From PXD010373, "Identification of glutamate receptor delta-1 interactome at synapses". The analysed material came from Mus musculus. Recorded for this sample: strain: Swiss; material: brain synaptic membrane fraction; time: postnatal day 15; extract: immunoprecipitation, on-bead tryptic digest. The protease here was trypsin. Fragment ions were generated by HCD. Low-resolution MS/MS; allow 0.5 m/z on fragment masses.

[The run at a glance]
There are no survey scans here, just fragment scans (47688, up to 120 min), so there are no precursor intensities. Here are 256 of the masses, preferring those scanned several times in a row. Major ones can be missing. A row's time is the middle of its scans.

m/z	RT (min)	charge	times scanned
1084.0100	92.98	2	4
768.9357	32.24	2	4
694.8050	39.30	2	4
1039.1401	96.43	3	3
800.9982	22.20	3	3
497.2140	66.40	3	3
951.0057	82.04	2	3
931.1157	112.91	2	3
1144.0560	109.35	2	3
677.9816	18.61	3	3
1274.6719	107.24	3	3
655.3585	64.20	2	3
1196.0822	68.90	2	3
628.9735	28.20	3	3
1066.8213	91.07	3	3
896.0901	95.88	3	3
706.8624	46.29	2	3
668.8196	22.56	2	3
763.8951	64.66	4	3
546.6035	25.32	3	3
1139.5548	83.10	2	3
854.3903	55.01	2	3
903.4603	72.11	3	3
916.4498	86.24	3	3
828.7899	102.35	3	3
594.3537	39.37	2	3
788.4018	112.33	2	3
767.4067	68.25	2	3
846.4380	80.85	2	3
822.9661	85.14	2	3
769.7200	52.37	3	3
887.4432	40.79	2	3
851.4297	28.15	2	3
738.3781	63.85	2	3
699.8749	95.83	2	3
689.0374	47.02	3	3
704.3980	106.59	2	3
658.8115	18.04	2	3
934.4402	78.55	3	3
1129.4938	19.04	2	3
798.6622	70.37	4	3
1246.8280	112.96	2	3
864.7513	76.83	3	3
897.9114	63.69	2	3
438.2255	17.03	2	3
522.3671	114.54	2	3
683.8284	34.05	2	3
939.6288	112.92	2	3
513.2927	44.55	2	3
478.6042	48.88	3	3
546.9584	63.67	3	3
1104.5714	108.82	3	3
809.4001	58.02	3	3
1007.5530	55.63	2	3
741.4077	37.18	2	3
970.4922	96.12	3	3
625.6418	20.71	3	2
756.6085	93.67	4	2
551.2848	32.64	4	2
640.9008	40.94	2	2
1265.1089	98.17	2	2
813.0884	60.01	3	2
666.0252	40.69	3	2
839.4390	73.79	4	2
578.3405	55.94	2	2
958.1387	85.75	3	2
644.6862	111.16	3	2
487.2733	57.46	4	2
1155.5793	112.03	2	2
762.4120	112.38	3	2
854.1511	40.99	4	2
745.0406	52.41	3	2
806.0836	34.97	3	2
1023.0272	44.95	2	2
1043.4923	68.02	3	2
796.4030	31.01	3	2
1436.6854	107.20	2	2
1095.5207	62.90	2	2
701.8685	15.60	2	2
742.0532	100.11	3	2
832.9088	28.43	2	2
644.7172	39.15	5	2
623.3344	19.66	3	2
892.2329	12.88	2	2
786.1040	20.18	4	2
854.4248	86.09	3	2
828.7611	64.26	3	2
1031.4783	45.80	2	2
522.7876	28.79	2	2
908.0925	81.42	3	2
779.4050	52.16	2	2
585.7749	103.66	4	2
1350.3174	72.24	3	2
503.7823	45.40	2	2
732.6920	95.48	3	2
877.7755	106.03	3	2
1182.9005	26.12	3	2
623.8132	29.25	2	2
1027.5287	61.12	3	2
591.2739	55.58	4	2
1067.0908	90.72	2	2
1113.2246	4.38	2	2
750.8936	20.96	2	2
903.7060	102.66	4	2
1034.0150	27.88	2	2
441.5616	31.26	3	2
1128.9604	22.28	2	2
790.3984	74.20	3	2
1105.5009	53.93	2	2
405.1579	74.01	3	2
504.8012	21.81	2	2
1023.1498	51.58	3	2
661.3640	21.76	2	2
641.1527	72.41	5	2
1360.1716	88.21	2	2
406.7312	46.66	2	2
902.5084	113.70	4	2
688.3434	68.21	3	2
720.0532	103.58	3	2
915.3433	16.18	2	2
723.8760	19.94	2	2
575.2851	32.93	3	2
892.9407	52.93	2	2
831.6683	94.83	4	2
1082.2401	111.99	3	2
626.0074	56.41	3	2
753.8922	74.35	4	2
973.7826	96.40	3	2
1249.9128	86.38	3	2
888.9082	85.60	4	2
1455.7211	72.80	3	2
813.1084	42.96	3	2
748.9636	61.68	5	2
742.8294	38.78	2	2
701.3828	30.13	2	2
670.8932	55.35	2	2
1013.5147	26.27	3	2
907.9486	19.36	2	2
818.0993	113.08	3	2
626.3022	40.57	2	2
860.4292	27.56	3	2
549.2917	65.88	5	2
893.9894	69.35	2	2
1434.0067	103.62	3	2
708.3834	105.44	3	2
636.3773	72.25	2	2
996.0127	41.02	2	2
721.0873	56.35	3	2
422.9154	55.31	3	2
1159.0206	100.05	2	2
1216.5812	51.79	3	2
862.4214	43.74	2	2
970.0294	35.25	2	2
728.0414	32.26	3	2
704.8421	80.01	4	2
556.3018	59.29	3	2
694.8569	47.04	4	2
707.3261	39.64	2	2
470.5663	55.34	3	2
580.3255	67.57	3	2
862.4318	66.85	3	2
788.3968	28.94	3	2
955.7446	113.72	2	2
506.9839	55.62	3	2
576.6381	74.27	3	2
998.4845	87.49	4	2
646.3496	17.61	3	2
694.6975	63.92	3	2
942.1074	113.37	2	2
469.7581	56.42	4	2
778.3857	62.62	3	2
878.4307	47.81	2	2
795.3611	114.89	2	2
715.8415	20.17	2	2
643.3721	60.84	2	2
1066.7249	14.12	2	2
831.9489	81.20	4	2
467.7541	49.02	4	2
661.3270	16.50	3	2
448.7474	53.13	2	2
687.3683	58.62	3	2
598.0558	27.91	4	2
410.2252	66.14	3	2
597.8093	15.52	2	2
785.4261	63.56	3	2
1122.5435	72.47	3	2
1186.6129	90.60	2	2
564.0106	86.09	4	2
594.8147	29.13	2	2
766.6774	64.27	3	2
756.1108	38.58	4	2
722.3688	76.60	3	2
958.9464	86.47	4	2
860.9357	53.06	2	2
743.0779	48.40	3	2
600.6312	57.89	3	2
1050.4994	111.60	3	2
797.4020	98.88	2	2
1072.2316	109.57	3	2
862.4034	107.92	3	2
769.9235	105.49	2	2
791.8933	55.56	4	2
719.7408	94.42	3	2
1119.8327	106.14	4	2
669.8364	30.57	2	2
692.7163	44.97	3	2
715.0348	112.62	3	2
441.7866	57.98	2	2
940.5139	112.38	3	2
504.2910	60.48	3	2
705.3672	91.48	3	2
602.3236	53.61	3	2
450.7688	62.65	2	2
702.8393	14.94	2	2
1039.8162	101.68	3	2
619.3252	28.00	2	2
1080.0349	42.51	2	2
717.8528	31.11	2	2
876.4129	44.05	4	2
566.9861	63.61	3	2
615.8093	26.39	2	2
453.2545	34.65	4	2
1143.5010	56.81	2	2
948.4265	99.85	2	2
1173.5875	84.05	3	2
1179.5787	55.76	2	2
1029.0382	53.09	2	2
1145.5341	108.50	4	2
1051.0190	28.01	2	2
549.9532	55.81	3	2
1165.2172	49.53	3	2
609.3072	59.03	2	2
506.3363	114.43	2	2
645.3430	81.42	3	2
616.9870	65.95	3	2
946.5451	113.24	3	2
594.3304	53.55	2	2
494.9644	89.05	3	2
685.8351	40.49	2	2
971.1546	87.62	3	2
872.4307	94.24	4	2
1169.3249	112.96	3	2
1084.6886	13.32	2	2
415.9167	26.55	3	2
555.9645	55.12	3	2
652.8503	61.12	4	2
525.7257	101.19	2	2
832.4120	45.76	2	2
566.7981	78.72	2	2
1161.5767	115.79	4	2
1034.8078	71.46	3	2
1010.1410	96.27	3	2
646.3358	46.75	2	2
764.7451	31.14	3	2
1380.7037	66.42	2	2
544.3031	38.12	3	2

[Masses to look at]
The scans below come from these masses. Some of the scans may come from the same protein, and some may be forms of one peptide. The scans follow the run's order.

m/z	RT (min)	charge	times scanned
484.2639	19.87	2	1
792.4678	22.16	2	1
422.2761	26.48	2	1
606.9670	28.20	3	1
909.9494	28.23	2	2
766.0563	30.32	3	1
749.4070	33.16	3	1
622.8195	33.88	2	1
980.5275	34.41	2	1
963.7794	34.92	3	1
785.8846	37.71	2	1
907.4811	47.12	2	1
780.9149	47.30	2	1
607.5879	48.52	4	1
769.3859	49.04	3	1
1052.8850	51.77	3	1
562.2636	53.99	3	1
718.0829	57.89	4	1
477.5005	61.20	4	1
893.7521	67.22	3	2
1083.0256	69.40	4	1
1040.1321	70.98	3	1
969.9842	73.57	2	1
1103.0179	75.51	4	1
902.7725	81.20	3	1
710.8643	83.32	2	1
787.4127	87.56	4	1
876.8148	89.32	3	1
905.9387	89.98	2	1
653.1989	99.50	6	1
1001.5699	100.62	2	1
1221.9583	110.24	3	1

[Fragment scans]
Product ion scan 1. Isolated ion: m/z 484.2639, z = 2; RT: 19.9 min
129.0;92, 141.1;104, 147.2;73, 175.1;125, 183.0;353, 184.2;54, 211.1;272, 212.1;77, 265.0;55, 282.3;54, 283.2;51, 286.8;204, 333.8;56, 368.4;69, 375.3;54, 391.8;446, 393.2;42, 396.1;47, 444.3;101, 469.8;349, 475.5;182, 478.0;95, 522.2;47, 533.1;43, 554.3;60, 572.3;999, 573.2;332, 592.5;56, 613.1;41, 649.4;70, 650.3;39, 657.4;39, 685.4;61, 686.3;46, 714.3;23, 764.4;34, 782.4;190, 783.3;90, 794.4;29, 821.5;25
Best match: GGAPLPPSGSK
Assignment confidence: 0.99
Also possible: -
Fragment ions:
- 129.0: y_1-H2O+
- 147.2: y_1+
- 286.8: y_6++
- 391.8: y_8++
- 396.1: b_5+
- 475.5: p-H2O++
- 554.3: y_6-H2O+
- 572.3: y_6+
- 573.2: y_6+ isotope
- 649.4: a_8+
- 685.4: y_7+
- 764.4: y_8-H2O+
- 782.4: y_8+
- 783.3: y_8+ isotope
- 821.5: b_10+

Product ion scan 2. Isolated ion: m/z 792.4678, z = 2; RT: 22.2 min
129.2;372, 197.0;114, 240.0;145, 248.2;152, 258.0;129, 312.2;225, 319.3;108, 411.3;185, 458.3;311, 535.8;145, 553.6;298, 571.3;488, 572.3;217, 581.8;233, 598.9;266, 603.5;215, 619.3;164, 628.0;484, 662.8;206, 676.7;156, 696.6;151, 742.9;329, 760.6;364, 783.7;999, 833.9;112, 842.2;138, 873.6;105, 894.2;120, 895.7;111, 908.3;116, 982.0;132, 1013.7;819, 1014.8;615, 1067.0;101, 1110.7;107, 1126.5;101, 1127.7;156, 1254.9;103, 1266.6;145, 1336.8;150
Best match: VTEKIPVRHLYTK
Assignment confidence: 0.99
Also possible: -
Fragment ions:
- 129.2: y_1-H2O+
- 248.2: y_2+
- 312.2: b_3-H2O+
- 411.3: y_3+
- 458.3: b_4+
- 571.3: b_5+
- 572.3: b_5+ isotope
- 628.0: y_10++
- 742.9: y_12++
- 783.7: p-H2O++
- 895.7: a_8+
- 1013.7: y_8+
- 1014.8: y_8+ isotope
- 1254.9: y_10+
- 1336.8: b_11+

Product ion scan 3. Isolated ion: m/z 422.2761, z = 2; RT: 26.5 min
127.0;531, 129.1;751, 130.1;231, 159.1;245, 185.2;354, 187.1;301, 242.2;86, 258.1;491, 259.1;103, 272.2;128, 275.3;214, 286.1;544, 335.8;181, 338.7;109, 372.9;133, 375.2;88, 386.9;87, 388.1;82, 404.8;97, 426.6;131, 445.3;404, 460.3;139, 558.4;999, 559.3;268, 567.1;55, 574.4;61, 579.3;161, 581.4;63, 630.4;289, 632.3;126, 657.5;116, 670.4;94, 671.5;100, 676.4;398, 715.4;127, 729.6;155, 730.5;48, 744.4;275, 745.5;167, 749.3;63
Best match: VWIGIKK
Assignment confidence: 0.90
Also possible: -
Fragment ions:
- 129.1: y_1-H2O+
- 159.1: imm W
- 258.1: a_2+
- 275.3: y_2+
- 286.1: b_2+
- 372.9: y_6++
- 445.3: y_4+
- 558.4: y_5+
- 559.3: y_5+ isotope
- 744.4: y_6+
- 745.5: y_6+ isotope

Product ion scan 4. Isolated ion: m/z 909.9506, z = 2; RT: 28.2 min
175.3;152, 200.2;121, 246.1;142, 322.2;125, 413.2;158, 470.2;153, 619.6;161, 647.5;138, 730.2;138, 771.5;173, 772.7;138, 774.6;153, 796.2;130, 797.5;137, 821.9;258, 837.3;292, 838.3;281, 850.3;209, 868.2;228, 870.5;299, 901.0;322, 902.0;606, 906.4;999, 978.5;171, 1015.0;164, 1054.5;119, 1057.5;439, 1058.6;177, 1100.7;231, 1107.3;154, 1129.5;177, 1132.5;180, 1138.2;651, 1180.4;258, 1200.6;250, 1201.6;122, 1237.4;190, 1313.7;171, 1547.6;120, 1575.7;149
Best match: GTLSFIAKDDEGATHEK
Assignment confidence: 0.98
Also possible: -
Fragment ions:
- 413.2: y_3+
- 619.6: b_6+
- 771.5: y_7+
- 774.6: y_14++
- 901.0: p-H2O++
- 1129.5: y_10+
- 1200.6: y_11+
- 1201.6: y_11+ isotope
- 1313.7: y_12+
- 1547.6: y_14+

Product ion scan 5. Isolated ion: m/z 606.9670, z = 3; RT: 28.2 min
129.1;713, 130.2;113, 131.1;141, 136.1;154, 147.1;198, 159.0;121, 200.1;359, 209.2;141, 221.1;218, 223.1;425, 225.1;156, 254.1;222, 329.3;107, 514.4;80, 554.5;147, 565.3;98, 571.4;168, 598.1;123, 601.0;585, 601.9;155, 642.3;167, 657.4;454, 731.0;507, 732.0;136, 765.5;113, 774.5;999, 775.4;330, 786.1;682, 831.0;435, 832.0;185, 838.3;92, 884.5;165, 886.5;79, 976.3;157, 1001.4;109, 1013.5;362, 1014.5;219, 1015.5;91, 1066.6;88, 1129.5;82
Best match: GTLSFIAKDDEGATHEK
Assignment confidence: 0.99
Also possible: -
Fragment ions:
- 129.1: y_1-H2O+
- 131.1: a_2+
- 147.1: y_1+
- 159.0: b_2+
- 254.1: b_3-H2O+
- 514.4: y_4+
- 554.5: y_15+++
- 565.3: y_10++
- 642.3: y_6+
- 657.4: y_12++
- 731.0: y_13++
- 765.5: y_14-H2O++
- 774.5: y_14++
- 831.0: y_15++
- 886.5: y_8+
- 1001.4: y_9+
- 1129.5: y_10+

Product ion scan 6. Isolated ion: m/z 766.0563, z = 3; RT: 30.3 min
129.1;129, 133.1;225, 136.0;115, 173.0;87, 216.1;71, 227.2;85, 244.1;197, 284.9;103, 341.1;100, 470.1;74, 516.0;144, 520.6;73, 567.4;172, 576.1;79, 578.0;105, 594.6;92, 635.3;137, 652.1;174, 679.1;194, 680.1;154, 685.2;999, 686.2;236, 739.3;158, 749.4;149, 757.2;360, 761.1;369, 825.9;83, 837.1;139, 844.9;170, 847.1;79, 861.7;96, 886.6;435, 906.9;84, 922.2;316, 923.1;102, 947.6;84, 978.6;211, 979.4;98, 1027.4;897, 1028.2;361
Best match: DQPLAVDRVPGPSNGPQHAQGR
Assignment confidence: 0.90
Also possible: -
Fragment ions:
- 244.1: b_2+
- 284.9: y_5++
- 341.1: b_3+
- 652.1: y_13++
- 685.2: y_20+++
- 739.3: b_7+
- 837.1: y_16++
- 886.6: y_17++
- 922.2: y_18++
- 978.6: y_19++
- 1027.4: y_20++

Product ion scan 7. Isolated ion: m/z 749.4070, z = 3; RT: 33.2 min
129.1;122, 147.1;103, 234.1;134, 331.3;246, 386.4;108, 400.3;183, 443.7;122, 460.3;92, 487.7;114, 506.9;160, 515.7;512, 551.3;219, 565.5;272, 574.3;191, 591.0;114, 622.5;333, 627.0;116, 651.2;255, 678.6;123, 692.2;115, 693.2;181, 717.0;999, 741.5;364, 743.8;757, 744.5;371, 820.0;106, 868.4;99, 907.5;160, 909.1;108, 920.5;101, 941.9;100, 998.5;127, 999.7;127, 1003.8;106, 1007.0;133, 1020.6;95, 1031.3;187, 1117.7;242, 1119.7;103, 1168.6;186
Best match: HRHPSLASSGVNGGTQLSILSK
Assignment confidence: 0.90
Also possible: -
Fragment ions:
- 129.1: y_1-H2O+
- 147.1: y_1+
- 234.1: y_2+
- 400.3: b_7++
- 443.7: b_8++
- 460.3: y_4+
- 515.7: b_10++
- 565.5: b_11++
- 622.5: b_12++
- 651.2: b_13++
- 743.8: p-H2O+++
- 868.4: b_8-H2O+
- 1003.8: y_10+
- 1007.0: b_20++
- 1117.7: y_11+

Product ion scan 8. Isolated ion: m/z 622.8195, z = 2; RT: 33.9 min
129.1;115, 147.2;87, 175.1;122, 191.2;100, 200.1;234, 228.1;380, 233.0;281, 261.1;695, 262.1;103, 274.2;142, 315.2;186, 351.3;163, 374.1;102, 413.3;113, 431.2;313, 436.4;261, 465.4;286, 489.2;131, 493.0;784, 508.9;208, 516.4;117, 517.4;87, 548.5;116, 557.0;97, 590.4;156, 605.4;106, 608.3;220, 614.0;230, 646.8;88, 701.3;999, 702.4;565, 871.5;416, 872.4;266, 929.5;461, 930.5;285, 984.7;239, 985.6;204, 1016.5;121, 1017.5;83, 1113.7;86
Best match: MEIGLPDEKGR
Assignment confidence: 0.99
Also possible: -
Fragment ions:
- 175.1: y_1+
- 233.0: a_2+
- 261.1: b_2+
- 351.3: y_6++
- 374.1: b_3+
- 413.3: b_4-H2O+
- 431.2: b_4+
- 436.4: y_8++
- 489.2: y_4+
- 493.0: y_9++
- 614.0: p-H2O++
- 701.3: y_6+
- 702.4: y_6+ isotope
- 871.5: y_8+
- 872.4: y_8+ isotope
- 1113.7: y_10+

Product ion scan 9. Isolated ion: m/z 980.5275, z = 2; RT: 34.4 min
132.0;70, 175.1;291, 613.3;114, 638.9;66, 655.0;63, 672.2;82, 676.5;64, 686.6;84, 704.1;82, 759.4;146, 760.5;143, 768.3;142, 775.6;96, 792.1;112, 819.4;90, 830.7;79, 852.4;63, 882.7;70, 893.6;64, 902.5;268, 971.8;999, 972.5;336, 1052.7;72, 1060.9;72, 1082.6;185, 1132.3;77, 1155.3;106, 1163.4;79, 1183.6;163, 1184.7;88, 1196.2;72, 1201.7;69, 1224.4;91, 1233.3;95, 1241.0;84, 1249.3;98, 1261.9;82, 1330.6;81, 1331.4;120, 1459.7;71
Best match: RNFILDQTNVSAAAQRR
Assignment confidence: 0.90
Also possible: -
Fragment ions:
- 175.1: y_1+
- 672.2: y_6+
- 759.4: y_7+ or b_6+
- 902.5: y_16++
- 971.8: p-H2O++
- 972.5: y_9+
- 1183.6: b_10-H2O+ or y_11-H2O+

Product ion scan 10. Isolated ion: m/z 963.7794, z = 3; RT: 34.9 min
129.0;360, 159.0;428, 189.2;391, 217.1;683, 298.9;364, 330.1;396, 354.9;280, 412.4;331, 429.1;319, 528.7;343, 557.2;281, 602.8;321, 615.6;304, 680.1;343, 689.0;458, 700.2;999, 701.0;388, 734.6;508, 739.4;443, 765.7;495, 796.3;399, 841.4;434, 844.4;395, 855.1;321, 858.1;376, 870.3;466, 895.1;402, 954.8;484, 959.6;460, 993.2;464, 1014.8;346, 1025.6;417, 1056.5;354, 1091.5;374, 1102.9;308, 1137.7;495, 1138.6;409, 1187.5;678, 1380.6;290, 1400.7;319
Best match: SELWVYKGQGPDEPMDGASGENEHKK with an M+1 precursor
Assignment confidence: 0.90
Also possible: -
Fragment ions:
- 129.0: y_1-H2O+
- 159.0: imm W
- 189.2: a_2+
- 217.1: b_2+
- 330.1: b_3+
- 412.4: y_3+
- 700.2: y_13++
- 841.4: y_7+
- 1056.5: y_10+
- 1091.5: b_9+
- 1137.7: y_21++
- 1187.5: y_22++

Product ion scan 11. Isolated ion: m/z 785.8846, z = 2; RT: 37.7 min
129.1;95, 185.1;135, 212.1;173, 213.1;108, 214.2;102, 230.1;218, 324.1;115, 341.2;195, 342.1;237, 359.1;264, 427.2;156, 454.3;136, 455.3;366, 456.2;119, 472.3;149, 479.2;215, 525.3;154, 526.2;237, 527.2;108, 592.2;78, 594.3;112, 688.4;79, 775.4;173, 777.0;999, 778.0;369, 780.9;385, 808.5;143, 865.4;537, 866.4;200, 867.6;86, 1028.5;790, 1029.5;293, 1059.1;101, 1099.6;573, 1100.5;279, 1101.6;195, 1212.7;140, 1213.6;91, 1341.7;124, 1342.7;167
Best match: QTEIAYGTLDSGSTK
Assignment confidence: 0.99
Also possible: -
Fragment ions:
- 129.1: y_1-H2O+
- 212.1: b_2-H2O+
- 230.1: b_2+
- 341.2: b_3-H2O+
- 342.1: b_3-NH3+
- 359.1: b_3+
- 454.3: b_4-H2O+
- 455.3: b_4-NH3+
- 456.2: b_4-NH3+ isotope
- 472.3: b_4+
- 479.2: y_5+
- 525.3: b_5-H2O+
- 526.2: b_5-NH3+
- 527.2: b_5-NH3+ isotope
- 594.3: y_6+
- 688.4: b_6-H2O+
- 777.0: p-H2O++
- 808.5: y_8+
- 865.4: y_9+
- 866.4: y_9+ isotope
- 1028.5: y_10+
- 1029.5: y_10+ isotope
- 1099.6: y_11+
- 1100.5: y_11+ isotope
- 1212.7: y_12+
- 1213.6: y_12+ isotope
- 1341.7: y_13+

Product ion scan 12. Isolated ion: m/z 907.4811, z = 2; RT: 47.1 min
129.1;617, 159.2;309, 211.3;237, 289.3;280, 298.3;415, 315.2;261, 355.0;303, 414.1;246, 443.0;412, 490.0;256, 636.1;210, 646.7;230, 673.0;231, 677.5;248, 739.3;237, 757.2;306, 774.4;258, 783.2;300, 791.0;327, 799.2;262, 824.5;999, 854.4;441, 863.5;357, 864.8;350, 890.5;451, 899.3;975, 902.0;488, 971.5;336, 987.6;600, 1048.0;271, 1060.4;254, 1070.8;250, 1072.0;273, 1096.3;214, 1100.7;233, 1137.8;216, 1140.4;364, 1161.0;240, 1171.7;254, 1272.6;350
Best match: KWQVTAINVGNINNDK
Assignment confidence: 0.99
Also possible: -
Fragment ions:
- 129.1: y_1-H2O+
- 159.2: imm W
- 315.2: b_2+
- 677.5: y_13-H2O++
- 774.4: y_7+
- 899.3: p-NH3++
- 987.6: y_9+
- 1100.7: y_10+
- 1171.7: y_11+
- 1272.6: y_12+

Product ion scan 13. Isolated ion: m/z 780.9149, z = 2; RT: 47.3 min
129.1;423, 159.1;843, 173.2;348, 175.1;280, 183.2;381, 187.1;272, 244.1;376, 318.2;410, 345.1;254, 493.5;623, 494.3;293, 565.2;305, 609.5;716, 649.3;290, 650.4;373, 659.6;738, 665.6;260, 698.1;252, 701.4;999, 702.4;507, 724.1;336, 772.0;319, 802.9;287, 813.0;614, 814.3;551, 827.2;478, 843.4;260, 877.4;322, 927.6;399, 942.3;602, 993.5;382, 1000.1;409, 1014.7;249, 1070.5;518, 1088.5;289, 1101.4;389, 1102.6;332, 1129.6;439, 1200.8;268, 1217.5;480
Best match: SSSVVSTVLPGPSSTR
Assignment confidence: 0.90
Also possible: -
Fragment ions:
- 175.1: y_1+ or b_2+
- 244.1: b_3-H2O+
- 345.1: y_3-H2O+
- 650.4: y_13++
- 701.4: y_7+
- 702.4: y_7+ isotope
- 772.0: p-H2O++
- 814.3: y_8+
- 1014.7: y_10+ or b_11+
- 1101.4: y_11+
- 1102.6: y_11+ isotope
- 1200.8: y_12+

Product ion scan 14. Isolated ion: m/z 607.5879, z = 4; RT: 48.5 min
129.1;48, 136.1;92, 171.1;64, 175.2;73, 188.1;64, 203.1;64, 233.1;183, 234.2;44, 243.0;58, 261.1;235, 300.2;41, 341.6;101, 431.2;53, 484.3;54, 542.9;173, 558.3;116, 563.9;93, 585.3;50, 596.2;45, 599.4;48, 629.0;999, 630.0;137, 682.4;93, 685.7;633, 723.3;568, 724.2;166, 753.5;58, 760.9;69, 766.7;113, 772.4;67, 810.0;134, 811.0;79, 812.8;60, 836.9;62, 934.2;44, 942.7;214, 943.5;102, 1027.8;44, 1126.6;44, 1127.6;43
Relative to scan 8, the neutral mass is about 1182.70 Da heavier. The peaks in common include that scan's b_2+, b_4+ and y_1+. Shifted by that mass, divided by the ion's charge: that scan's y_6++ to 942.7 (y_16++ here), y_8++ to 1027.8 (y_18++ here).
Best match: MEIGLPDEKGRLQILHIHTAR
Assignment confidence: 0.90
Also possible: -
Fragment ions:
- 175.2: y_1+
- 233.1: a_2+
- 261.1: b_2+
- 431.2: b_4+
- 484.3: y_4+
- 558.3: y_14+++
- 629.0: y_16+++
- 685.7: y_18+++
- 723.3: y_19+++
- 772.4: y_13++
- 942.7: y_16++
- 1027.8: y_18++

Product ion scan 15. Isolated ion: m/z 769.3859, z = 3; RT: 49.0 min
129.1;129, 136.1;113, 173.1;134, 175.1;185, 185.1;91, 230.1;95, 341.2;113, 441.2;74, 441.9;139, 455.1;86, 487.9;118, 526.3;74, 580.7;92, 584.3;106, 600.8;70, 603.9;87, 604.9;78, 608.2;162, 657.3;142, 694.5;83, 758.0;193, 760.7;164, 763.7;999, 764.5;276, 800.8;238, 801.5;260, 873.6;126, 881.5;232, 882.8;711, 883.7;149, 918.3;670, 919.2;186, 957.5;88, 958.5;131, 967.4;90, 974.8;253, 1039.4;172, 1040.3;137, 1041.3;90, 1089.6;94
Best match: QTEIAYGTLDSGSTKEFFRR
Assignment confidence: 0.90
Also possible: -
Fragment ions:
- 136.1: imm Y
- 175.1: y_1+
- 526.3: b_5-NH3+
- 608.2: y_10++
- 882.8: y_6+ or y_15++
- 918.3: y_16++
- 974.8: y_17++
- 1039.4: y_18++
- 1089.6: y_19++

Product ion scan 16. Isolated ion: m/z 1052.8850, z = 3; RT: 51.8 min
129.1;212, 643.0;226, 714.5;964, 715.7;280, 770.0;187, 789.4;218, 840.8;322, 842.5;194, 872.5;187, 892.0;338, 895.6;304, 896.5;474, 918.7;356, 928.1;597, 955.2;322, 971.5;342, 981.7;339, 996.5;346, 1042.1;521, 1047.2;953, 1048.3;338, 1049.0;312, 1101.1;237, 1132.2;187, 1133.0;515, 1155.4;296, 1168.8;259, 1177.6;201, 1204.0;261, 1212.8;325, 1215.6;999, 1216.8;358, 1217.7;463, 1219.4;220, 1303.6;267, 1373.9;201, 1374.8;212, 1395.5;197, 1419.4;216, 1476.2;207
Best match: LRQLQQQPSGYVQQQASPYLQPVAGSQR with an M+1 precursor
Assignment confidence: 0.60
Also possible: -
Fragment ions:
- 714.5: y_7+
- 842.5: y_8+
- 892.0: b_15++
- 895.6: b_7+
- 918.7: b_16-H2O++
- 1101.1: b_19++
- 1212.8: b_21-H2O++
- 1215.6: y_11+
- 1216.8: y_11+ isotope
- 1373.9: y_13+
- 1374.8: b_25-H2O++

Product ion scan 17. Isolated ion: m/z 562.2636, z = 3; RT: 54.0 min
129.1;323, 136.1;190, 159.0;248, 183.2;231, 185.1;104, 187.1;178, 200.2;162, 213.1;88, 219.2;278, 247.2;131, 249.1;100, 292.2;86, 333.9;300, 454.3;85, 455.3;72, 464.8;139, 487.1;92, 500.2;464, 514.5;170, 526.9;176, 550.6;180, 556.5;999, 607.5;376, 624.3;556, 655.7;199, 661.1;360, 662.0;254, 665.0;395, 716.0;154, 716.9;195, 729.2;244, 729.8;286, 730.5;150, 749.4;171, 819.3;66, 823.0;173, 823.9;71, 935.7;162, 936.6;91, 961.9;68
Best match: QVEDGEVFDFRGMR
Assignment confidence: 0.99
Also possible: -
Fragment ions:
- 200.2: a_2+
- 333.9: y_5++
- 454.3: b_4-H2O+
- 464.8: y_7++
- 514.5: y_8++
- 556.5: p-H2O+++
- 607.5: y_10++
- 665.0: y_11++
- 729.8: y_12++

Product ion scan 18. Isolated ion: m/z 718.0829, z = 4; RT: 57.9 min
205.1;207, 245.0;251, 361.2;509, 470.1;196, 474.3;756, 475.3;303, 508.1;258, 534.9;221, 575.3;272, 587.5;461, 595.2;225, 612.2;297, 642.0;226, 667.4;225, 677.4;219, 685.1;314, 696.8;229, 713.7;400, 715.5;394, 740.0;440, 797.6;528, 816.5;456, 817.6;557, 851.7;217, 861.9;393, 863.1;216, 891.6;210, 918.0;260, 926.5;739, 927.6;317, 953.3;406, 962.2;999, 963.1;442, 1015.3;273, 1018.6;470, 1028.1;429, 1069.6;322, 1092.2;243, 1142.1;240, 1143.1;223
Best match: EKDSPHMQDPNQADEEAMTQIIRVS
Assignment confidence: 0.99
Also possible: -
Fragment ions:
- 205.1: y_2+
- 361.2: y_3+
- 470.1: b_12+++
- 474.3: y_4+
- 475.3: y_4+ isotope
- 534.9: b_9++
- 575.3: b_15+++
- 587.5: y_5+
- 642.0: b_17+++
- 677.4: b_6-NH3+
- 696.8: y_12++
- 713.7: p-H2O++++
- 715.5: y_6+
- 740.0: b_13++
- 797.6: b_14++
- 816.5: y_7+
- 861.9: b_15++
- 926.5: b_16++
- 962.2: b_17++
- 1018.6: y_9+
- 1142.1: b_20++

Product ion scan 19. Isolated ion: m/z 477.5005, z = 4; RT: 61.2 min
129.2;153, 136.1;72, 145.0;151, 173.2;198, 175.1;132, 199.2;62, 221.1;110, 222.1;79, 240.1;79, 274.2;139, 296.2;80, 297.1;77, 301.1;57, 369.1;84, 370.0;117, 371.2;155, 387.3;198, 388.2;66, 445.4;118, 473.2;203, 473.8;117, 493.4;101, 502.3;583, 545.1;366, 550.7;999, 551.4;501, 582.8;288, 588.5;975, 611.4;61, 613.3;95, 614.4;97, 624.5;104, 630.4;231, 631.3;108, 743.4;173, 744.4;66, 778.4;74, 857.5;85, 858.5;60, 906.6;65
Best match: GSIDRMFDKNLQDLVR
Assignment confidence: 0.99
Also possible: -
Fragment ions:
- 145.0: b_2+
- 175.1: y_1+
- 240.1: b_3-H2O+
- 274.2: y_2+
- 387.3: y_3+
- 388.2: y_3+ isotope
- 473.2: p-H2O++++
- 493.4: y_8++
- 502.3: y_4+
- 550.7: y_9++ or y_13+++
- 582.8: b_10++
- 588.5: y_14+++
- 613.3: y_5-NH3+
- 624.5: y_10++
- 630.4: y_5+
- 631.3: y_5+ isotope
- 743.4: y_6+
- 744.4: y_6+ isotope
- 857.5: y_7+
- 858.5: y_7+ isotope

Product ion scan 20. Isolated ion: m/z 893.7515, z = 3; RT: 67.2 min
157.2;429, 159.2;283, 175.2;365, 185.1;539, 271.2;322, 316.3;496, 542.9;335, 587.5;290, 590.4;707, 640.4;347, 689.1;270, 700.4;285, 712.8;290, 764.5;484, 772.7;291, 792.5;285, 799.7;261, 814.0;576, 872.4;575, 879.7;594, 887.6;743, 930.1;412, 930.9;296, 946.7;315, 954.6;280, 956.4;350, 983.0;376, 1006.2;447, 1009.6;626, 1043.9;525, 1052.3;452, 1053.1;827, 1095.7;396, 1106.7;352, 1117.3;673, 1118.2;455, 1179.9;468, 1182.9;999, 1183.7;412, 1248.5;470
Best match: ALMMESGTTMVGYQPQGDKANFFR
Assignment confidence: 0.90
Also possible: -
Fragment ions:
- 157.2: a_2+ or y_1-H2O+
- 175.2: y_1+
- 185.1: b_2+
- 316.3: b_3+
- 590.4: y_10++
- 764.5: y_13++ or y_6-H2O+
- 799.7: b_15++
- 814.0: y_14++
- 879.7: y_15++
- 930.1: y_16++
- 954.6: y_8+
- 1052.3: y_19++
- 1117.3: y_20++
- 1179.9: b_22++ or y_10+
- 1182.9: y_21++
- 1248.5: y_22++

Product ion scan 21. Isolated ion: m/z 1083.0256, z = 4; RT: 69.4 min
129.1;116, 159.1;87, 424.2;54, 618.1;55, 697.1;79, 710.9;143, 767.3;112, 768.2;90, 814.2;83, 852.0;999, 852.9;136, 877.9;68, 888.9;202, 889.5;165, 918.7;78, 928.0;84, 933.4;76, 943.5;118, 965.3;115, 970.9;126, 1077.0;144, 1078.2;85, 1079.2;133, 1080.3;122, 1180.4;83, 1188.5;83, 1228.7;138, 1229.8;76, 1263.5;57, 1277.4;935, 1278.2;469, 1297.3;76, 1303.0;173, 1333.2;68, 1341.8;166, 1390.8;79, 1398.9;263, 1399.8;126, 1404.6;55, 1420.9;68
Best match: KVPVPEGLDLDAWINEPPSDSESEDEKPKAIFHEEEPR
Assignment confidence: 0.90
Also possible: -
Fragment ions:
- 159.1: imm W
- 424.2: b_4+
- 618.1: b_12++
- 710.9: b_13++
- 767.3: b_14++
- 852.0: y_22+++
- 888.9: b_16++ or y_23-H2O+++
- 943.5: y_7+
- 970.9: y_16++ or y_25+++
- 1180.4: y_20++
- 1228.7: y_21++
- 1277.4: y_22++
- 1303.0: b_24++ or y_34+++
- 1341.8: y_23++
- 1398.9: y_24++
- 1420.9: b_13+

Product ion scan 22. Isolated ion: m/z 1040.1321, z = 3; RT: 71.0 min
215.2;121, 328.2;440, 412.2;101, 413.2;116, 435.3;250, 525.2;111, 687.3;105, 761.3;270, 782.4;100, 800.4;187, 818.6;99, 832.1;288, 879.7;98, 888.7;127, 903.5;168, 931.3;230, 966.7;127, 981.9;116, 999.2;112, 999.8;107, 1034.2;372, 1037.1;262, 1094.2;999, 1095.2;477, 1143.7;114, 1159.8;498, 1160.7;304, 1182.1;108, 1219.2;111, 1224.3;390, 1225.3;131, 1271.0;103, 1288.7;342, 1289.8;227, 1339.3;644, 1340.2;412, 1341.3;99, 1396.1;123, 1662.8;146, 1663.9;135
Best match: VDIITEEMPENALPSDEDDKDPNDPYR with an M+1 precursor
Assignment confidence: 0.65
Also possible: VDIITEEMPEN[Deamidated]ALPSDEDDKDPNDPYR [0.20]
Fragment ions, assuming the first:
- 215.2: b_2+
- 328.2: b_3+
- 435.3: y_3+
- 761.3: y_6+
- 782.4: b_7-H2O+
- 800.4: b_7+
- 832.1: y_14++
- 888.7: y_15++
- 903.5: a_8+
- 931.3: b_8+
- 999.8: b_18++
- 1034.2: p-H2O+++
- 1094.2: y_19++
- 1159.8: y_20++
- 1224.3: y_21++
- 1288.7: y_22++
- 1339.3: y_23++
- 1662.8: y_14+
- 1663.9: y_14+ isotope

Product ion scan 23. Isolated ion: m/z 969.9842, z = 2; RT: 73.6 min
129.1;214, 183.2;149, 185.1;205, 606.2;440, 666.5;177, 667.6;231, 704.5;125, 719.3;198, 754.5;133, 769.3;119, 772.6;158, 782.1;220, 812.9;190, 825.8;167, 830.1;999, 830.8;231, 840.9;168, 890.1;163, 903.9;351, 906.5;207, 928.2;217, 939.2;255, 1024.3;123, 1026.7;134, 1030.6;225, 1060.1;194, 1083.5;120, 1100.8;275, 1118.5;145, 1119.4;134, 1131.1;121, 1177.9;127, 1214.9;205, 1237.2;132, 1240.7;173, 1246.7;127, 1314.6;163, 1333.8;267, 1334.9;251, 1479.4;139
Best match: KFLALMREEGASPLDFD
Assignment confidence: 0.99
Also possible: -
Fragment ions:
- 606.2: y_5+
- 667.6: b_12++
- 704.5: b_6+
- 772.6: b_14++
- 830.1: b_15++
- 903.9: b_16++
- 1118.5: b_9+
- 1246.7: b_11+
- 1333.8: b_12+
- 1334.9: b_12+ isotope
- 1479.4: y_13+

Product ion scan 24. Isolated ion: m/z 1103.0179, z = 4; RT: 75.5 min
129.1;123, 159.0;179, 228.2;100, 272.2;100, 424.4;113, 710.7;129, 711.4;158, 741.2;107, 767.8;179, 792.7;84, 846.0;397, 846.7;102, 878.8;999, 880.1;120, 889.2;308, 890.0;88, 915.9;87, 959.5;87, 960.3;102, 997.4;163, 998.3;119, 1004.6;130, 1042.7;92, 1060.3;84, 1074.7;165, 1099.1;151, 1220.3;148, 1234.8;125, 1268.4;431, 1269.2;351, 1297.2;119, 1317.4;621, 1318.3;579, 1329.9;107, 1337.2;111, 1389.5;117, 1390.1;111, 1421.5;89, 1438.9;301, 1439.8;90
Best match: KVPVPEGLDLDAWINEPPSDSES[Phospho]EDEKPKAIFHEEEPR
Assignment confidence: 0.30
Also possible: KVPVPEGLDLDAWINEPPSDS[Phospho]ESEDEKPKAIFHEEEPR [0.25]; KVPVPEGLDLDAWINEPPS[Phospho]DSESEDEKPKAIFHEEEPR [0.15]
Same sequence; the site is what is uncertain.
Fragment ions, assuming the first:
- 159.0: imm W
- 228.2: b_2+
- 272.2: y_2+
- 424.4: b_4+
- 711.4: b_13++
- 741.2: y_12++
- 767.8: b_14++
- 846.0: y_22-H3PO4+++ or y_21+++
- 878.8: y_22+++
- 889.2: b_16++
- 959.5: y_24+++
- 997.4: y_25+++
- 1220.3: y_20++
- 1234.8: b_12+
- 1268.4: y_21++
- 1297.2: y_33+++
- 1317.4: y_22++
- 1337.2: b_35+++
- 1438.9: y_24++

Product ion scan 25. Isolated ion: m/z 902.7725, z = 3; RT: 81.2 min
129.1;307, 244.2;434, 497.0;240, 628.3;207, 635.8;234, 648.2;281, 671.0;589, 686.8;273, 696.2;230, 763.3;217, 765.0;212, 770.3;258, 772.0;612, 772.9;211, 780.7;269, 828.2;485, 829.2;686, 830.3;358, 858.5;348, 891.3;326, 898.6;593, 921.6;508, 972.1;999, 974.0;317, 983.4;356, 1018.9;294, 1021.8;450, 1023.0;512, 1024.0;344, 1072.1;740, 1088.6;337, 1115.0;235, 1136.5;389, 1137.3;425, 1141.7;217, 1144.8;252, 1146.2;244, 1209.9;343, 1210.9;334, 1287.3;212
Best match: GDNFETVTWLSDSEVVRAPSPGWR with an M+1 precursor
Assignment confidence: 0.90
Also possible: -
Fragment ions:
- 671.0: y_12++
- 763.3: b_7+
- 770.3: y_7+
- 772.0: y_14++
- 828.2: y_15++
- 921.6: y_16++
- 972.1: y_17++
- 1021.8: y_18++
- 1072.1: y_19++
- 1136.5: y_20++
- 1144.8: b_21++
- 1209.9: y_21++

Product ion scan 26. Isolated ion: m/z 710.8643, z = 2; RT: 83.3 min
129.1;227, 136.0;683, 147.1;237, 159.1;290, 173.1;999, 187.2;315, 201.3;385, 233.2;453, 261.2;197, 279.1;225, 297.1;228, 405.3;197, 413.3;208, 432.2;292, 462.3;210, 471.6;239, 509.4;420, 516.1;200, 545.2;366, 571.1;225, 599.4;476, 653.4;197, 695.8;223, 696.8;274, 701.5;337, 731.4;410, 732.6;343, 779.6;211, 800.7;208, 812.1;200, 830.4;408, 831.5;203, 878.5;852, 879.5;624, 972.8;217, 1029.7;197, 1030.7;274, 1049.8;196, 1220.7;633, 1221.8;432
Best match: SLGDGIFWIQER
Assignment confidence: 0.90
Also possible: -
Fragment ions:
- 159.1: imm W
- 173.1: a_2+
- 201.3: b_2+
- 432.2: y_3+
- 545.2: y_4+
- 701.5: p-H2O++
- 731.4: y_5+
- 878.5: y_6+
- 1030.7: y_8-H2O+
- 1220.7: y_10+
- 1221.8: y_10+ isotope

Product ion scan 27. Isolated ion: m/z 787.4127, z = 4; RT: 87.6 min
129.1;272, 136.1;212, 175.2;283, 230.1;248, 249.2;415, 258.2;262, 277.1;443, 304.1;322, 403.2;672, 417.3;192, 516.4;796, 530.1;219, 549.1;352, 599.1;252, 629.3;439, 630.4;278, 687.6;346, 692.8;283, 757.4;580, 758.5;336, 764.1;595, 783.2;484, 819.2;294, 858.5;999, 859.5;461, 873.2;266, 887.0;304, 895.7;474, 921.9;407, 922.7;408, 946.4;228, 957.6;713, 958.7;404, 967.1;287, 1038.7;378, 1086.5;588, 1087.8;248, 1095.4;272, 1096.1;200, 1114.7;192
Best match: LYASILQ[Deamidated]QKEQAADTEAAQEVTQLLVER
Assignment confidence: 0.30
Also possible: LYASILQQ[Deamidated]KEQAADTEAAQEVTQLLVER [0.30]; LYASILQQKEQ[Deamidated]AADTEAAQEVTQLLVER [0.20]; LYASILQQKEQAADTEAAQEVTQLLVER with an M+1 precursor [0.10]
Fragment ions, assuming the first:
- 136.1: imm Y
- 175.2: y_1+
- 249.2: a_2+
- 277.1: b_2+
- 304.1: y_2+
- 403.2: y_3+
- 417.3: b_4-H2O+
- 516.4: y_4+
- 629.3: y_5+
- 757.4: y_6+
- 758.5: y_6+ isotope
- 783.2: p-H2O++++
- 858.5: y_7+
- 859.5: y_7+ isotope
- 887.0: y_16++
- 895.7: b_16++
- 922.7: y_17++
- 957.6: y_8+
- 958.7: y_8+ isotope
- 967.1: b_18++
- 1086.5: y_9+
- 1095.4: b_20++

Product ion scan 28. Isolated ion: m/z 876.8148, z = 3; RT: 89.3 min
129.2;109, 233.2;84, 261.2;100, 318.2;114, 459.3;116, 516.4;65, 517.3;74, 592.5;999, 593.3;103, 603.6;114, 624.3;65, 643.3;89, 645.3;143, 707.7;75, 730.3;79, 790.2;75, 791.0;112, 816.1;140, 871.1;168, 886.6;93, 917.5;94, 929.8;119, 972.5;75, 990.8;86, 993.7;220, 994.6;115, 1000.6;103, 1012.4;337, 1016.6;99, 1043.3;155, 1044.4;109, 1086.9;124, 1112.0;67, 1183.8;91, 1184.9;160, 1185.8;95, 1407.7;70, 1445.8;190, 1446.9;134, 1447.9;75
Best match: LFGLLVKDIEAMDPSILKGEPASGK
Assignment confidence: 0.90
Also possible: -
Fragment ions:
- 129.2: y_1-H2O+
- 233.2: a_2+
- 261.2: b_2+
- 318.2: b_3+
- 459.3: y_5+
- 516.4: a_5+
- 592.5: y_12++
- 643.3: b_6+
- 645.3: y_7+
- 790.2: y_23+++
- 871.1: p-H2O+++
- 886.6: y_9+ or b_8+
- 929.8: y_18++
- 993.7: y_19++
- 1012.4: b_19-H2O++
- 1043.3: y_20++
- 1183.8: y_12+
- 1184.9: y_23++
- 1445.8: b_13+
- 1446.9: b_13+ isotope

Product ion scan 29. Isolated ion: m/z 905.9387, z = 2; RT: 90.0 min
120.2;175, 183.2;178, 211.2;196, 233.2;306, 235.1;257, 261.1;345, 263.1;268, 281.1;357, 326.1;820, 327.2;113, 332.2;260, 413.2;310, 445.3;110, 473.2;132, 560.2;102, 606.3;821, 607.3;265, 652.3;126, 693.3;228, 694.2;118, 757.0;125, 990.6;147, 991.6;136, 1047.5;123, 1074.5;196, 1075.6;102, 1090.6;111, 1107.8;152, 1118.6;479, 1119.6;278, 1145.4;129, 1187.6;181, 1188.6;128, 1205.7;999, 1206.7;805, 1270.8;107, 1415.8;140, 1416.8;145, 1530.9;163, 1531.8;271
Compared with scan 23, this peptide measures about 128.09 Da lighter. The peaks in common include that scan's y_5+. Moved by the same mass: that scan's b_9+ to 990.6 (b_8+ here), b_11+ to 1118.6 (b_10+ here), b_12+ to 1205.7 (b_11+ here).
Best match: FLALMREEGASPLDFD
Assignment confidence: 0.99
Also possible: -
Fragment ions:
- 233.2: a_2+
- 261.1: b_2+
- 263.1: y_2-H2O+
- 281.1: y_2+
- 332.2: b_3+
- 445.3: b_4+
- 606.3: y_5+
- 607.3: y_5+ isotope
- 693.3: y_6+
- 694.2: y_6+ isotope
- 990.6: b_8+
- 1047.5: b_9+
- 1090.6: a_10+
- 1118.6: b_10+
- 1119.6: b_10+ isotope
- 1187.6: b_11-H2O+
- 1205.7: b_11+
- 1206.7: b_11+ isotope
- 1415.8: b_13+
- 1416.8: b_13+ isotope
- 1530.9: b_14+

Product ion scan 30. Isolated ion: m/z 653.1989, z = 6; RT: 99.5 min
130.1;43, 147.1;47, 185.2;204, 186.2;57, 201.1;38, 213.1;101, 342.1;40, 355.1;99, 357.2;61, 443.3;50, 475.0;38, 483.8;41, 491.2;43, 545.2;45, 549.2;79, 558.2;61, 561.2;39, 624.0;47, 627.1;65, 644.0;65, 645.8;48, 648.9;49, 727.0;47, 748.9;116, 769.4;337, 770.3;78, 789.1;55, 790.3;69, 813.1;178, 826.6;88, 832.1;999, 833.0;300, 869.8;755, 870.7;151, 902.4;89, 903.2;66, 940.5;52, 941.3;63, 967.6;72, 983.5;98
Best match: IDGVEQLNNILVIGMTNRPDLIDEALLRPGRLEVK
Assignment confidence: 0.90
Also possible: -
Fragment ions:
- 130.1: y_1-NH3+
- 147.1: y_1+
- 201.1: a_2+
- 748.9: y_13++
- 769.4: y_20+++
- 813.1: y_21+++
- 832.1: y_22+++
- 869.8: y_23+++
- 902.4: y_24+++
- 967.6: y_17++
- 983.5: b_9+

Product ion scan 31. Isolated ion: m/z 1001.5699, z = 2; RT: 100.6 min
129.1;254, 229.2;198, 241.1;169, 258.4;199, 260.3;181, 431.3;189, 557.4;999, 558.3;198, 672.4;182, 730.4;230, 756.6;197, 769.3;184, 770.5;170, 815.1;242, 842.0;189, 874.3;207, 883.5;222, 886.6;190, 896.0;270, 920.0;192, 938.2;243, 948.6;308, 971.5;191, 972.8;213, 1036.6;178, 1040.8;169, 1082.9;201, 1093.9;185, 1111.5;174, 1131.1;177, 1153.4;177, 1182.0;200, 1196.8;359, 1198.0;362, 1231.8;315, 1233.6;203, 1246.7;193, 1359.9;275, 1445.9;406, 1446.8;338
Best match: LFGLLVKDIEAMDPSILK
Assignment confidence: 0.99
Also possible: -
Fragment ions:
- 129.1: y_1-H2O+
- 260.3: y_2+
- 431.3: b_4+
- 557.4: y_5+
- 558.3: y_5+ isotope
- 672.4: y_6+
- 886.6: b_8+
- 1182.0: b_11-H2O+
- 1231.8: y_11+
- 1359.9: y_12+
- 1445.9: b_13+
- 1446.8: b_13+ isotope

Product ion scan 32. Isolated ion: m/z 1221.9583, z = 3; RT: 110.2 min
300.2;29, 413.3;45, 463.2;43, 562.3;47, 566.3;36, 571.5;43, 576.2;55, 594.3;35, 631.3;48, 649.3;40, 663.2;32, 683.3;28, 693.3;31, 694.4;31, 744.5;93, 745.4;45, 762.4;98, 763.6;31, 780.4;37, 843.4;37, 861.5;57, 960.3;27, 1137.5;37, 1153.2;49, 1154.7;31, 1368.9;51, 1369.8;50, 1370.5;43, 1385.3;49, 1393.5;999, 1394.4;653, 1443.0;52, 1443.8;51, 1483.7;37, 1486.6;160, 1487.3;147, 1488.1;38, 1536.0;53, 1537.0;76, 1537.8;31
Best match: MVYSLVSVPEGNDISSIFELDPTTLRGGDSLVPR
Assignment confidence: 0.60
Also possible: -
Fragment ions:
- 463.2: b_4-H2O+
- 566.3: a_5+
- 571.5: y_5+
- 594.3: b_5+
- 693.3: b_6+
- 762.4: b_7-H2O+
- 763.6: b_7-H2O+ isotope
- 780.4: b_7+
- 861.5: b_8-H2O+
- 1368.9: y_13+
- 1369.8: y_13+ isotope
- 1393.5: y_26++
- 1443.0: y_27++
- 1483.7: y_14+
- 1486.6: y_28++
- 1536.0: y_29++

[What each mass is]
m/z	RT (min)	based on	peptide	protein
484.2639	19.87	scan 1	GGAPLPPSGSK	Slc32a1
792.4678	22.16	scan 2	VTEKIPVRHLYTK	Hnrnpu
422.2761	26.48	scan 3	VWIGIKK	Nsf
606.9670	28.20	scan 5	GTLSFIAKDDEGATHEK	Ap3d1
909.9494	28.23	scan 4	GTLSFIAKDDEGATHEK	Ap3d1
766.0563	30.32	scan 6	DQPLAVDRVPGPSNGPQHAQGR	Nos1
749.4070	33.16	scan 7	HRHPSLASSGVNGGTQLSILSK	Adcyap1r1
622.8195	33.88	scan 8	MEIGLPDEKGR	Nsf
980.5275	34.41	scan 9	RNFILDQTNVSAAAQRR	Hnrnpu
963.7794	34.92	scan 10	SELWVYKGQGPDEPMDGASGENEHKK with an M+1 precursor	Itpr1
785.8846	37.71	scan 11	QTEIAYGTLDSGSTK	Gria2 (or a close relative)
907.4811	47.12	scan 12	KWQVTAINVGNINNDK	Gria2
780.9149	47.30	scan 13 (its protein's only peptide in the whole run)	SSSVVSTVLPGPSSTR	Sec24b (rests on one peptide)
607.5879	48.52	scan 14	MEIGLPDEKGRLQILHIHTAR	Nsf
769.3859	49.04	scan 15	QTEIAYGTLDSGSTKEFFRR	Gria2 (or a close relative)
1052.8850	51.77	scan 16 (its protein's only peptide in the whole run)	LRQLQQQPSGYVQQQASPYLQPVAGSQR with an M+1 precursor (uncertain)	Med12l, if the peptide is right (rests on one peptide)
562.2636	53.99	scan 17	QVEDGEVFDFRGMR	Nckap1
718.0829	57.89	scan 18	EKDSPHMQDPNQADEEAMTQIIRVS	Nfya
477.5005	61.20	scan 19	GSIDRMFDKNLQDLVR	Ap3d1
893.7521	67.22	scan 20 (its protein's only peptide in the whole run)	ALMMESGTTMVGYQPQGDKANFFR	Gad1 (rests on one peptide)
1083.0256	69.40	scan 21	KVPVPEGLDLDAWINEPPSDSESEDEKPKAIFHEEEPR	Ap3d1
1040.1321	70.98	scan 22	VDIITEEMPENALPSDEDDKDPNDPYR with an M+1 precursor (modification uncertain)	Ap3d1
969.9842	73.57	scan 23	KFLALMREEGASPLDFD	Nsf
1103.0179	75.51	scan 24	KVPVPEGLDLDAWINEPPSDSES[Phospho]EDEKPKAIFHEEEPR (only a guess)	Ap3d1, if the peptide is right
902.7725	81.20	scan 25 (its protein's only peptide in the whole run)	GDNFETVTWLSDSEVVRAPSPGWR with an M+1 precursor	Mblac2 (rests on one peptide)
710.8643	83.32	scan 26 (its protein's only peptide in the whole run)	SLGDGIFWIQER	Mblac2 (rests on one peptide)
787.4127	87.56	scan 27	LYASILQ[Deamidated]QKEQAADTEAAQEVTQLLVER (modification uncertain)	Ap3d1
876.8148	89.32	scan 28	LFGLLVKDIEAMDPSILKGEPASGK	Nsf
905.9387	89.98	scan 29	FLALMREEGASPLDFD	Nsf
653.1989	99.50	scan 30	IDGVEQLNNILVIGMTNRPDLIDEALLRPGRLEVK	Nsf
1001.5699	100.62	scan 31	LFGLLVKDIEAMDPSILK	Nsf
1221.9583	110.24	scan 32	MVYSLVSVPEGNDISSIFELDPTTLRGGDSLVPR (uncertain)	Itpr1, if the peptide is right

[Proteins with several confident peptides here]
- Scans 2 and 9: 2 peptides of Heterogeneous nuclear ribonucleoprotein U (Hnrnpu, Q8VEK3). These scans cover residues 316-328 and 551-567 of its 800 residues.
- Scans 3, 8, 14, 23, 28, 29, 30 and 31: 8 peptides of Vesicle-fusing ATPase (Nsf, P46460). These scans cover residues 144-168, 358-413, 703-709 and 728-744 of its 744 residues.
- Scans 4, 5, 19, 21, 22 and 27: 5 peptides of AP-3 complex subunit delta-1 (Ap3d1, O54774). These scans cover residues 8-23, 529-556, 614-651, 770-796 and 1065-1081 of its 1199 residues. Scan 24 may belong here too.
- Scans 11, 12 and 15: 3 peptides of Glutamate receptor 2 (Gria2, P23819). These scans cover residues 172-187 and 663-682 of its 883 residues. 2 of the peptides could also come from a close relative.
- Scans 25 and 26: 2 peptides of Acyl-coenzyme A thioesterase MBLAC2 (Mblac2, Q8BL86). These scans cover residues 11-22 and 111-134 of its 279 residues.